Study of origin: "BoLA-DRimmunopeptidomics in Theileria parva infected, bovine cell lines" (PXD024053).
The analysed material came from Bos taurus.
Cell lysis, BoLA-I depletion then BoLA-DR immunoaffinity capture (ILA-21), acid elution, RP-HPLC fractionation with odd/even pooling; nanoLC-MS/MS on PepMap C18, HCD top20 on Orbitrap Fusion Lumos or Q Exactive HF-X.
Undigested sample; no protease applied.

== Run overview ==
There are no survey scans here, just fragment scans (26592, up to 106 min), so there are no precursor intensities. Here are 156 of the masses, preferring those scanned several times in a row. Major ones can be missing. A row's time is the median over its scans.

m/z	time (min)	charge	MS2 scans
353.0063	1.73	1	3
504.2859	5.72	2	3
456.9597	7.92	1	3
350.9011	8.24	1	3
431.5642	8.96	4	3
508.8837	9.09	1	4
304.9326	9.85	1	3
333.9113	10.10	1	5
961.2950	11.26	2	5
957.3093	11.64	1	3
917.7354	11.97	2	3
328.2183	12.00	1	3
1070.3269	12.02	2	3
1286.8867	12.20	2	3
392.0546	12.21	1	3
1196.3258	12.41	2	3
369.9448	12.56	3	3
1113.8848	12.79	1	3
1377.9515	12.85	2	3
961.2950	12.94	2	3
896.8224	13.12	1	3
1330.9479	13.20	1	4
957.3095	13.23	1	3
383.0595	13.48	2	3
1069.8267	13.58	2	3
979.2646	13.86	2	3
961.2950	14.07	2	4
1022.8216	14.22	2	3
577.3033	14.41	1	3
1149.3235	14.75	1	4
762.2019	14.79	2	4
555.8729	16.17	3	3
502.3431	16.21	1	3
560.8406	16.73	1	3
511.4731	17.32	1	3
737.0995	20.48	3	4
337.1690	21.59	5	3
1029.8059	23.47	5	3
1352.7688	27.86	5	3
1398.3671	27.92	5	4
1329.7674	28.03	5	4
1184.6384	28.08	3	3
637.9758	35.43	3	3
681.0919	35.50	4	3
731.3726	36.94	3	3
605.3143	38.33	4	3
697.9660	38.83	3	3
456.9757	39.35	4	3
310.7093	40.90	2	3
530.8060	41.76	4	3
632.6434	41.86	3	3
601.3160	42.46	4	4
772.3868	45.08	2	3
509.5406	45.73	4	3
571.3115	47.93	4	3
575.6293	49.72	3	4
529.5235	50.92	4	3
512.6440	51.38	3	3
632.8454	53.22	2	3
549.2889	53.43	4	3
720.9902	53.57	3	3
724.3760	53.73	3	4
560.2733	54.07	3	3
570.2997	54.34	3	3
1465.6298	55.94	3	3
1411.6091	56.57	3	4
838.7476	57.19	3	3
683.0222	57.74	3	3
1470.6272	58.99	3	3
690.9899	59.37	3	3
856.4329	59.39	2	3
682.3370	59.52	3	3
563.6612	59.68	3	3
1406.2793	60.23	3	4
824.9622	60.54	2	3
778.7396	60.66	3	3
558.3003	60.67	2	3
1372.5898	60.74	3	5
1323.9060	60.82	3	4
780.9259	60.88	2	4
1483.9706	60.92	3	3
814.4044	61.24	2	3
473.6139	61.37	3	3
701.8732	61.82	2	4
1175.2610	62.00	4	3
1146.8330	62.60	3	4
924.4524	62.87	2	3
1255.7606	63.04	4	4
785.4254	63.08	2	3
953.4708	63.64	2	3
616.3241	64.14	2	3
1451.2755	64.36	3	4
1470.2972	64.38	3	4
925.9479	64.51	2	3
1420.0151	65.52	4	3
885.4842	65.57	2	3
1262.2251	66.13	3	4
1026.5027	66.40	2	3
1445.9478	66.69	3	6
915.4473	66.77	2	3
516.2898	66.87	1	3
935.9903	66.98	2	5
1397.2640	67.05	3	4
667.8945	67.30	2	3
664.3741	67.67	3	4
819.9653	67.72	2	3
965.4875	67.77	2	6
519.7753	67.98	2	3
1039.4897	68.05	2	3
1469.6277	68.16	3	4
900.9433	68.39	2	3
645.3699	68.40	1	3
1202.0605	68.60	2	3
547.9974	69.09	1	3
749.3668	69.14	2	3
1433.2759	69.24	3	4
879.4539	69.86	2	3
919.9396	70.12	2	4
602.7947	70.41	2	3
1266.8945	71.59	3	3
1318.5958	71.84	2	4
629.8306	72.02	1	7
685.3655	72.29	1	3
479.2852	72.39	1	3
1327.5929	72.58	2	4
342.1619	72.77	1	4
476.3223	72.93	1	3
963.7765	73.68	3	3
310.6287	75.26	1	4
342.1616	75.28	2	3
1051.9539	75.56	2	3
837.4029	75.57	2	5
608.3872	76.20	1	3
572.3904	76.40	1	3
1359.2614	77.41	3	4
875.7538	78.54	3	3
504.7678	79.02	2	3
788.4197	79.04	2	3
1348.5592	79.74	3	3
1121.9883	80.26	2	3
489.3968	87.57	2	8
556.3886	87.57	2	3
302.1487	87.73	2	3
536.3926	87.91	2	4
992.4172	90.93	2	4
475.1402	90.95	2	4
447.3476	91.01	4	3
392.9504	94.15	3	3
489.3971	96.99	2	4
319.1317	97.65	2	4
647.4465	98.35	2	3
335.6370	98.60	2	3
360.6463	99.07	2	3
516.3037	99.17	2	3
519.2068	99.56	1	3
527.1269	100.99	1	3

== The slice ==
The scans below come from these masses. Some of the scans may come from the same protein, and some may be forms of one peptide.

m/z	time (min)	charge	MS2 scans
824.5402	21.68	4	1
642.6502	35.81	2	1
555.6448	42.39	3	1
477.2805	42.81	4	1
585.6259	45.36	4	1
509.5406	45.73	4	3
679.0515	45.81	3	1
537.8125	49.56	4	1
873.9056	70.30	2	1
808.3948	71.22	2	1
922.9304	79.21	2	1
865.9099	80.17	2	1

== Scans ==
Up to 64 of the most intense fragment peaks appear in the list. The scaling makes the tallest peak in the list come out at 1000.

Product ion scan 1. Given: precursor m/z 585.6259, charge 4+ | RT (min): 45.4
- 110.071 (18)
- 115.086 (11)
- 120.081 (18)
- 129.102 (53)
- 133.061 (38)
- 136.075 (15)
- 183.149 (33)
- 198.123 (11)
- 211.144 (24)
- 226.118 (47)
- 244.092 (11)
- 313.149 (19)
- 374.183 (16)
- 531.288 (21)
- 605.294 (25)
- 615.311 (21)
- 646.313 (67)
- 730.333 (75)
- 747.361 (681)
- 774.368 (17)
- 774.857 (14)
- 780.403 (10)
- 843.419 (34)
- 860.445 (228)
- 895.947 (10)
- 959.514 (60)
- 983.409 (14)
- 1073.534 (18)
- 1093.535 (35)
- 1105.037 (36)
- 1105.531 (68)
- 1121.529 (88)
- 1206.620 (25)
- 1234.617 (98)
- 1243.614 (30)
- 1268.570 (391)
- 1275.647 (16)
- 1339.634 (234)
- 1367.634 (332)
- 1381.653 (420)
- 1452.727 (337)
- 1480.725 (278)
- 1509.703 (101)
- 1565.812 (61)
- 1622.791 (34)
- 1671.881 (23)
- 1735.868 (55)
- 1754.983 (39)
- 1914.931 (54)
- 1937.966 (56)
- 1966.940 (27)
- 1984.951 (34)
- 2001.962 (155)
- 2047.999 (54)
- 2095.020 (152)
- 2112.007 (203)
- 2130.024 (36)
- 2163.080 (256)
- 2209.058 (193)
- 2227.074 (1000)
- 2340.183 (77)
Candidate peptides: none found

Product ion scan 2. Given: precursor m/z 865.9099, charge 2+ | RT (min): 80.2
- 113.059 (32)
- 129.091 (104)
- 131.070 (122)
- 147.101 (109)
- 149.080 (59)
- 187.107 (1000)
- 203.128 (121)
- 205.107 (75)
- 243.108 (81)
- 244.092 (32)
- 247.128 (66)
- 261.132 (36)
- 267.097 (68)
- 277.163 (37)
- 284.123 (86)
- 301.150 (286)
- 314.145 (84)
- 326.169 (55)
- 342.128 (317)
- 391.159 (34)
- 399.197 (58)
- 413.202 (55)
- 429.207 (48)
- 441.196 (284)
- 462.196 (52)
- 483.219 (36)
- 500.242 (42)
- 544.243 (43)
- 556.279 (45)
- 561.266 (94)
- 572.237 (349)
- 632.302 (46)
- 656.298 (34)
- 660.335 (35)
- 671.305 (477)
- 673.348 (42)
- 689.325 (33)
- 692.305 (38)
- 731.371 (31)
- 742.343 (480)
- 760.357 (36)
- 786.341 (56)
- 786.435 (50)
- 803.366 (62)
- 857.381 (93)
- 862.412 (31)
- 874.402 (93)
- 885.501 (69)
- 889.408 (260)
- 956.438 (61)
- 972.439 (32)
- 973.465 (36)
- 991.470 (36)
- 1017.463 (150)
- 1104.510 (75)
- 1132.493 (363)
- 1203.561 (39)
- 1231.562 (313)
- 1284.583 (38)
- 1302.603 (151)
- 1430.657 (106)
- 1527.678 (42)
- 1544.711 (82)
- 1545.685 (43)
Candidate peptides: {"DPEVMVAFQDVAQNPA": "99%"}
Peak labels: 187.107 y(2); 301.150 y(3); 429.207 y(4); 500.242 y(5); 342.128 b(3); 441.196 b(4); 572.237 b(5); 671.305 b(6); 742.343 b(7); 889.408 b(8); 1017.463 b(9); 1132.493 b(10); 1231.562 b(11); 1302.603 b(12); 1430.657 b(13); 1544.711 b(14); 284.123 y(3)-NH3; 483.219 y(5)-NH3; 972.439 y(9)-NH3; 1284.583 b(12)-H2O; 1527.678 b(14)-NH3; 413.202 a(4); 544.243 a(5); 1203.561 a(11); 243.108 internal QN; 244.092 internal QD; 314.145 internal AQN; 326.169 internal PEV; 391.159 internal FQD; 462.196 internal AFQD; 556.279 internal PEVMV

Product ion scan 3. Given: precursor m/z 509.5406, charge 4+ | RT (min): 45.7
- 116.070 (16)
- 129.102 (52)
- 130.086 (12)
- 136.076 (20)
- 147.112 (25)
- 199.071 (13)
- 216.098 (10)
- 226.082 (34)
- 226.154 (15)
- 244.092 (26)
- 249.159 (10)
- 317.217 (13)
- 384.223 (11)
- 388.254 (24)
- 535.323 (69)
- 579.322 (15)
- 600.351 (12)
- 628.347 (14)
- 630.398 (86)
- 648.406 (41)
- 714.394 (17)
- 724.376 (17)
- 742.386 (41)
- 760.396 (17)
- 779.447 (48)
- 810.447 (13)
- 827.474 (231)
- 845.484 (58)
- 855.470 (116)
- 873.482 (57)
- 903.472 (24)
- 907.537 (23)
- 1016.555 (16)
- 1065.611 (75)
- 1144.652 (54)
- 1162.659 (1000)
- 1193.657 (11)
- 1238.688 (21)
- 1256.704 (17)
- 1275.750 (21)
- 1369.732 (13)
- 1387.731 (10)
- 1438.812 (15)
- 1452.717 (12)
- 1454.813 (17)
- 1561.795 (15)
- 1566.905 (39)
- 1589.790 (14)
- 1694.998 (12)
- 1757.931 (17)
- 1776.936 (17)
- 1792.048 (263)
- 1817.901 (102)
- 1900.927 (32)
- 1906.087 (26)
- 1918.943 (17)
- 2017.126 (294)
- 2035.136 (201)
Candidate peptides: {"ENPKKYIPGTKMIFAGLK": "50%", "ENPKKYIPGTKMIFAGIK": "50%"}
Peak labels for the first candidate: 147.112 y(1); 317.217 y(3); 388.254 y(4); 535.323 y(5); 648.406 y(6); 779.447 y(7); 907.537 y(8); 1065.611 y(10); 1162.659 y(11); 1275.750 y(12); 1438.812 y(13); 1566.905 y(14); 1694.998 y(15); 1792.048 y(16); 1906.087 y(17); 244.092 b(2); 760.396 b(6); 873.482 b(7); 1256.704 b(11); 1387.731 b(12); 129.102 y(1)-H2O; 130.086 y(1)-NH3; 1144.652 y(11)-H2O; 226.082 b(2)-H2O; 579.322 b(5)-H2O; 742.386 b(6)-H2O; 855.470 b(7)-H2O; 1238.688 b(11)-H2O; 1369.732 b(12)-H2O; 1757.931 b(16)-H2O; 216.098 a(2); 845.484 a(7); 2035.136 precursor; 226.154 internal PK; 384.223 internal PGTK; 628.347 internal PGTKMI; 630.398 internal PKKYI; 136.076 Y immonium

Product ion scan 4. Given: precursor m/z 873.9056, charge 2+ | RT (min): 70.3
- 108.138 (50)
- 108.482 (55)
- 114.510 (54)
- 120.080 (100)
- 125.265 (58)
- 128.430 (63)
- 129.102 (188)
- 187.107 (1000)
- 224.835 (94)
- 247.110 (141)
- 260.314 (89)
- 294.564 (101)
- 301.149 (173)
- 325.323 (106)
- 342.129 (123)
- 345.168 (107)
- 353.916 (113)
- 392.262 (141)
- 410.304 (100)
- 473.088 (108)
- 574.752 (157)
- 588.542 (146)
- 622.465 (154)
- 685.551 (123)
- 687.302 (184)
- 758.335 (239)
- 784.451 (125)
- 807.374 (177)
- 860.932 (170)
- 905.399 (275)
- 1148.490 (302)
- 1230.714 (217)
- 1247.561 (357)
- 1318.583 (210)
Against scan 2, this peptide measures about 15.99 Da heavier. Recurring here: that scan's b(3), y(2) and y(3). Moved by the same mass: scan 2's b(6) to 687.302, b(7) to 758.335, b(8) to 905.399, b(10) to 1148.490, b(11) to 1247.561.
Candidate peptides: {"DPEVM(ox)VAFQDVAQNPA": "99%"}
Peak labels: 187.107 y(2); 301.149 y(3); 342.129 b(3); 687.302 b(6); 758.335 b(7); 905.399 b(8); 1148.490 b(10); 1247.561 b(11); 1318.583 b(12); 247.110 internal VM(ox); 120.080 F immonium

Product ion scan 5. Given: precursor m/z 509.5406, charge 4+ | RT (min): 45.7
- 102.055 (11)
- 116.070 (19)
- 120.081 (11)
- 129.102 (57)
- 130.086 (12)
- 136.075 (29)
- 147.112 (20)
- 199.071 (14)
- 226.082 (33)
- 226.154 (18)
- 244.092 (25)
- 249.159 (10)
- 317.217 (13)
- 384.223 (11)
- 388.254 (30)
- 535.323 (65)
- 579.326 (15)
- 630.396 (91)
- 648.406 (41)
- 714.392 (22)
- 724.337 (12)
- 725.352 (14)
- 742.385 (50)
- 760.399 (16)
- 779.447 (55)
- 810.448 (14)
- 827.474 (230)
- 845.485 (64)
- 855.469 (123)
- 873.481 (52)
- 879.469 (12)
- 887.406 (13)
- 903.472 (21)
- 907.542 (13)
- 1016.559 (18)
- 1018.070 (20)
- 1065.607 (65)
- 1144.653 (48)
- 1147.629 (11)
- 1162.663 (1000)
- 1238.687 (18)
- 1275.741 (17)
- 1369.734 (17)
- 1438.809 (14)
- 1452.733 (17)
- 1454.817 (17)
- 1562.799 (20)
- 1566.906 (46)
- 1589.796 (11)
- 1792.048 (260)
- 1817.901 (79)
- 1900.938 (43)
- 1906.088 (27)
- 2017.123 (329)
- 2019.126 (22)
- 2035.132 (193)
Candidate peptides: {"ENPKKYIPGTKMIFAGLK": "50%", "ENPKKYIPGTKMIFAGIK": "50%"}
Peak labels for the first candidate: 147.112 y(1); 317.217 y(3); 388.254 y(4); 535.323 y(5); 648.406 y(6); 779.447 y(7); 907.542 y(8); 1065.607 y(10); 1162.663 y(11); 1275.741 y(12); 1438.809 y(13); 1566.906 y(14); 1792.048 y(16); 1906.088 y(17); 244.092 b(2); 760.399 b(6); 873.481 b(7); 129.102 y(1)-H2O; 130.086 y(1)-NH3; 1144.653 y(11)-H2O; 226.082 b(2)-H2O; 579.326 b(5)-H2O; 742.385 b(6)-H2O; 855.469 b(7)-H2O; 1238.687 b(11)-H2O; 1369.734 b(12)-H2O; 879.469 b(16)-H2O++; 102.055 a(1); 845.485 a(7); 1018.070 precursor++; 2035.132 precursor; 226.154 internal PK; 384.223 internal PGTK; 630.396 internal PKKYI; 120.081 F immonium; 136.075 Y immonium

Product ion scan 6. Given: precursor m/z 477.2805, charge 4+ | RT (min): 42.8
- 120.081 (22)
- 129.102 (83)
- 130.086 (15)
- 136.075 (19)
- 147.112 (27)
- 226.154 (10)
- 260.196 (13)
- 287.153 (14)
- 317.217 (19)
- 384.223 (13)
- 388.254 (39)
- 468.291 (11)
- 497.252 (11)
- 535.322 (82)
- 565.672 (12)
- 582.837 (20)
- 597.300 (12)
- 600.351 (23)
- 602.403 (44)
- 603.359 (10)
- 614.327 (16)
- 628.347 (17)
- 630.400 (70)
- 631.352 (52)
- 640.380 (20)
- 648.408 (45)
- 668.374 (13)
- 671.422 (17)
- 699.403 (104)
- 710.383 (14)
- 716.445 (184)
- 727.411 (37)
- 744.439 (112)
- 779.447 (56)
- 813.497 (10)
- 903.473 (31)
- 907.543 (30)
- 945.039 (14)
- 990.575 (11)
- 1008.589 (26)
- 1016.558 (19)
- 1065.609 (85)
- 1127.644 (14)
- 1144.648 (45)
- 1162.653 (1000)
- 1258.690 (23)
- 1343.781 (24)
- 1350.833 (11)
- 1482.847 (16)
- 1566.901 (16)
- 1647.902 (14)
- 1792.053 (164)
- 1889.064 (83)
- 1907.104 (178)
Candidate peptides: {"NPKKYIPGTKMIFAGLK": "50%", "NPKKYIPGTKMIFAGIK": "50%"}
Peak labels for the first candidate: 147.112 y(1); 260.196 y(2); 317.217 y(3); 388.254 y(4); 535.322 y(5); 648.408 y(6); 779.447 y(7); 907.543 y(8); 1008.589 y(9); 1065.609 y(10); 1162.653 y(11); 1566.901 y(14); 565.672 y(15)+++; 1792.053 y(16); 468.291 b(4); 631.352 b(5); 744.439 b(6); 1127.644 b(10); 1258.690 b(11); 129.102 y(1)-H2O; 130.086 y(1)-NH3; 990.575 y(9)-H2O; 1144.648 y(11)-H2O; 614.327 b(5)-NH3; 727.411 b(6)-NH3; 603.359 a(5); 716.445 a(6); 226.154 internal PK; 384.223 internal PGTK; 628.347 internal PGTKMI; 120.081 F immonium; 136.075 Y immonium

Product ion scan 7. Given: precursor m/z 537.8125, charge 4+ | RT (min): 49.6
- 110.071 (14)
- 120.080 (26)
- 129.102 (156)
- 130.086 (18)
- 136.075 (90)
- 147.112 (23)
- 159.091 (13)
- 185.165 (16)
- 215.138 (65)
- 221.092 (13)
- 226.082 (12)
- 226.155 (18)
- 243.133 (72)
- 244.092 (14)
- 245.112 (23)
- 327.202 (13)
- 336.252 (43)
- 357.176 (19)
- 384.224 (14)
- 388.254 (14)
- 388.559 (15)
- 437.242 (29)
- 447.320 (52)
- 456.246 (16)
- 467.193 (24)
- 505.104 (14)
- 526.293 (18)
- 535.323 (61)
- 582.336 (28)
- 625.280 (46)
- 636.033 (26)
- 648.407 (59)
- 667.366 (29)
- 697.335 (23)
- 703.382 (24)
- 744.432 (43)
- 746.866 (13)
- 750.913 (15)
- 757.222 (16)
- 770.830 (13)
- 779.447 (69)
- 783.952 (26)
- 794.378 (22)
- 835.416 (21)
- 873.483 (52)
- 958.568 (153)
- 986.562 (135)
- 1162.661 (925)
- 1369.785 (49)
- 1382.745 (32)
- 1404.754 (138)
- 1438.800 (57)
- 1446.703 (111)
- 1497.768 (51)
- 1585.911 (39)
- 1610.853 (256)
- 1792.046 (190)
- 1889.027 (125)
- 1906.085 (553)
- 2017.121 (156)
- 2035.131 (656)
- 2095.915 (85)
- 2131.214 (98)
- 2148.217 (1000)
Candidate peptides: {"LENPKKYIPGTKMIFAGLK": "50%", "LENPKKYIPGTKMIFAGIK": "50%"}
Peak labels for the first candidate: 147.112 y(1); 388.254 y(4); 535.323 y(5); 648.407 y(6); 779.447 y(7); 1162.661 y(11); 1438.800 y(13); 783.952 y(14)++; 1792.046 y(16); 1906.085 y(17); 636.033 y(17)+++; 2035.131 y(18); 243.133 b(2); 357.176 b(3); 873.483 b(7); 437.242 b(7)++; 986.562 b(8); 1369.785 b(12); 750.913 b(13)++; 1889.027 b(17); 129.102 y(1)-H2O; 130.086 y(1)-NH3; 2017.121 y(18)-H2O; 215.138 a(2); 958.568 a(8); 2148.217 precursor; 226.082 internal EN-H2O; 226.155 internal PK; 244.092 internal EN; 384.224 internal PGTK; 120.080 F immonium; 136.075 Y immonium

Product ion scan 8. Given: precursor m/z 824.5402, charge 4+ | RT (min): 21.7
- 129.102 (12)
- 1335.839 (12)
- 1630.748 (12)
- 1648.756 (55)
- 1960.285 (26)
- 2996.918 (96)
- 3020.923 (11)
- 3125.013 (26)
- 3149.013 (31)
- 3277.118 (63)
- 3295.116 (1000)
Candidate peptides: no peptide assigned

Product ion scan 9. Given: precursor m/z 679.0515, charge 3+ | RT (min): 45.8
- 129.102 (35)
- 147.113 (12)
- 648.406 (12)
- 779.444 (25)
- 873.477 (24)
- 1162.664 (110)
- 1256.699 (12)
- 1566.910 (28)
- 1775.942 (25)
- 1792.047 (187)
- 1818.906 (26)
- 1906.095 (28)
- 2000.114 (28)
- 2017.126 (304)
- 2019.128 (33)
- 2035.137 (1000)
Candidate peptides: {"ENPKKYIPGTKMIFAGLK": "45%", "ENPKKYIPGTKMIFAGIK": "45%"}
Peak labels for the first candidate: 147.113 y(1); 648.406 y(6); 779.444 y(7); 1162.664 y(11); 1566.910 y(14); 1792.047 y(16); 1906.095 y(17); 873.477 b(7); 1256.699 b(11); 1775.942 b(16); 129.102 y(1)-H2O; 2035.137 precursor

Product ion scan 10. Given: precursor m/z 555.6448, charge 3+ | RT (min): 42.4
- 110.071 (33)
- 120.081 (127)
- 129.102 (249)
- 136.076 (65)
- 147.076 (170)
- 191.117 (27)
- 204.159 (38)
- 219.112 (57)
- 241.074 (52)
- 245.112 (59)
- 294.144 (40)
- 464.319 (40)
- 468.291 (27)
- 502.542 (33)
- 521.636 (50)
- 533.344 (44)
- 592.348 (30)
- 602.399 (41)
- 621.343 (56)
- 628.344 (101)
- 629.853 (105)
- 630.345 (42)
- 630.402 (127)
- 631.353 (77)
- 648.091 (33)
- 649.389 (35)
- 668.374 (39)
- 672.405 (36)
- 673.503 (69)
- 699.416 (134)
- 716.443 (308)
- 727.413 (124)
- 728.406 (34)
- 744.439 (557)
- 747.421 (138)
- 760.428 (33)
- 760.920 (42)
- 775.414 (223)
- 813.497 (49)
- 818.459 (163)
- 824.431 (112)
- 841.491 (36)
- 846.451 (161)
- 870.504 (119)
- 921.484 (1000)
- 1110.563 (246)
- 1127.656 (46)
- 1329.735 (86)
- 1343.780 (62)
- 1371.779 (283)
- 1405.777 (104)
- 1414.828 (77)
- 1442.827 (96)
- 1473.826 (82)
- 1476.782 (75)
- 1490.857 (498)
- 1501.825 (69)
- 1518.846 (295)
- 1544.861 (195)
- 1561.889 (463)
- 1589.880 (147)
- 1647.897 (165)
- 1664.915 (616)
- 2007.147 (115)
Candidate peptides: {"NPKKYIPGTKMIFAG": "99%"}
Peak labels: 147.076 y(2); 294.144 y(3); 824.431 y(8); 921.484 y(9); 727.413 y(13)++; 468.291 b(4); 631.353 b(5); 744.439 b(6); 841.491 b(7); 1127.656 b(10); 629.853 b(11)++; 1371.779 b(12); 1518.846 b(13); 1589.880 b(14); 621.343 b(11)-NH3++; 1501.825 b(13)-NH3; 716.443 a(6); 813.497 a(7); 1343.780 a(12); 1490.857 a(13); 1561.889 a(14); 1664.915 precursor; 533.344 internal KKYI; 628.344 internal PGTKMI; 120.081 F immonium; 136.076 Y immonium

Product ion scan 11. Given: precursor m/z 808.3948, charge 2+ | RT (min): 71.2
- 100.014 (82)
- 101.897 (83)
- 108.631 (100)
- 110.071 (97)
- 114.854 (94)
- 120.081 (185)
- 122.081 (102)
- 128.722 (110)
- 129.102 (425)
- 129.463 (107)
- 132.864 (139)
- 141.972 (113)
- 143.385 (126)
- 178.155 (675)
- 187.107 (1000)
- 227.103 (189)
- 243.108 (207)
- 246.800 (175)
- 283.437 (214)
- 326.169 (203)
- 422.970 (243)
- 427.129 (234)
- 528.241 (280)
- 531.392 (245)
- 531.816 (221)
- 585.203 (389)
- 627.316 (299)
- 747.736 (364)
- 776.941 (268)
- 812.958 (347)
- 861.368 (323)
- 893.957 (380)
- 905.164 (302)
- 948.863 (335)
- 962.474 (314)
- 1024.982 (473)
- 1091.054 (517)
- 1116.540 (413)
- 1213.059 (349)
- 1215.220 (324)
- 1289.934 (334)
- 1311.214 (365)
Relative to scan 2, this peptide measures about 115.03 Da lighter. Recurring here: that scan's y(2). Shifted by that mass: that scan's b(3) to 227.103 (b(2) here), b(4) to 326.169 (b(3) here), b(7) to 627.316 (b(6) here), b(11) to 1116.540 (b(10) here).
Candidate peptides: {"PEVMVAFQDVAQNPA": "75%"}
Peak labels: 187.107 y(2); 227.103 b(2); 326.169 b(3); 627.316 b(6); 1116.540 b(10); 120.081 F immonium

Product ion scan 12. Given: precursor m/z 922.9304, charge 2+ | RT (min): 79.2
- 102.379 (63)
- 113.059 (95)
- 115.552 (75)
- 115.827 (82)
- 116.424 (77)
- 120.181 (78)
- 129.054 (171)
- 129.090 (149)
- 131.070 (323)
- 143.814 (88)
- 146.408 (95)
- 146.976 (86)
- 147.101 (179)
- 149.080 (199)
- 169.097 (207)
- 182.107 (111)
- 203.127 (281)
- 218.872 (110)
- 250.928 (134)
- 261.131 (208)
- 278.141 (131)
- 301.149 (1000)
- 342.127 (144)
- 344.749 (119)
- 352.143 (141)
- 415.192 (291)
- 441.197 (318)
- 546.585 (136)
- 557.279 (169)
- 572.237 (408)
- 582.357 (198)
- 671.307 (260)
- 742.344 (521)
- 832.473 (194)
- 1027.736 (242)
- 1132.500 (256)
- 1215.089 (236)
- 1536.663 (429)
Against scan 2, the neutral mass is about 114.04 Da heavier. Shared peaks include scan 2's b(3), b(4), b(5), b(6), b(7) and b(10). Shifted by that mass: that scan's y(2) to 301.149 (y(3) here), y(3) to 415.192 (y(4) here).
Candidate peptides: {"DPEVMVAFQDVAQNPAN": "99%"}
Peak labels: 301.149 y(3); 415.192 y(4); 342.127 b(3); 441.197 b(4); 572.237 b(5); 671.307 b(6); 742.344 b(7); 1132.500 b(10)

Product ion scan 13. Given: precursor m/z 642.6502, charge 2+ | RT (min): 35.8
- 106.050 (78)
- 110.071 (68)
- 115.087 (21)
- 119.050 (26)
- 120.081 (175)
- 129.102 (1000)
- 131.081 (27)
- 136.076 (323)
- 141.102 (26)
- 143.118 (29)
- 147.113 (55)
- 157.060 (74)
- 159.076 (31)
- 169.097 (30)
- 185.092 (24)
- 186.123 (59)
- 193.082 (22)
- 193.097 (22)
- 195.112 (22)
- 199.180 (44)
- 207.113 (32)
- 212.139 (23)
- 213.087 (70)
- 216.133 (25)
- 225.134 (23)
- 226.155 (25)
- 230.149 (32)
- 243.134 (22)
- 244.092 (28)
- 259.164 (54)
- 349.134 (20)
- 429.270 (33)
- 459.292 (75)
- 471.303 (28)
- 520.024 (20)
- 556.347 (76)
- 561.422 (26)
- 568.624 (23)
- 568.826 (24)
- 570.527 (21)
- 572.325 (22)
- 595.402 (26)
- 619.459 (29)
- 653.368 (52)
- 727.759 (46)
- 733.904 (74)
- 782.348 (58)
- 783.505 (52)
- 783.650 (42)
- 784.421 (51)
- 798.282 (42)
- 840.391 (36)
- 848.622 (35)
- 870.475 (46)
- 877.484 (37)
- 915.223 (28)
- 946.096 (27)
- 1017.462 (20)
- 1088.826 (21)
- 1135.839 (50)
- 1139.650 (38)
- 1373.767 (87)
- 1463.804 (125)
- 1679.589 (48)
Candidate peptides: unassigned

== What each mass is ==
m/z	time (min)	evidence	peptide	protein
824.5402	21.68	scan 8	unknown	-
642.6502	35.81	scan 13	unknown	-
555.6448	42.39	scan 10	NPKKYIPGTKMIFAG	CYCT (or a close relative)
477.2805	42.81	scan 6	NPKKYIPGTKMIFAGLK (I or L uncertain)	CYCT (or a close relative)
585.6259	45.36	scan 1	unknown	-
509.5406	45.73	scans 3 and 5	ENPKKYIPGTKMIFAGLK (I or L uncertain)	CYCT (or a close relative)
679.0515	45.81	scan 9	ENPKKYIPGTKMIFAGLK (I or L uncertain)	CYCT (or a close relative)
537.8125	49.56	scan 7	LENPKKYIPGTKMIFAGLK (I or L uncertain)	CYCT (or a close relative)
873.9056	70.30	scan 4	DPEVM(ox)VAFQDVAQNPA	ST13
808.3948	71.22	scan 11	PEVMVAFQDVAQNPA (uncertain)	ST13, if the peptide is right
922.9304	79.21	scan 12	DPEVMVAFQDVAQNPAN	ST13
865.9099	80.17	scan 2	DPEVMVAFQDVAQNPA	ST13

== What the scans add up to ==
- Scans 2, 4 and 12: 2 peptides of Heat shock 70kD protein binding protein (ST13, A7E3S8). These scans cover residues 328-344 of its 369 residues. Scan 11 may belong here too.
- Scans 3, 5, 6, 7, 9 and 10: 4 peptides of Cytochrome c 2 (CYCT, Q3SZT9). These scans cover residues 69-87 of its 105 residues. Each could also come from a close relative.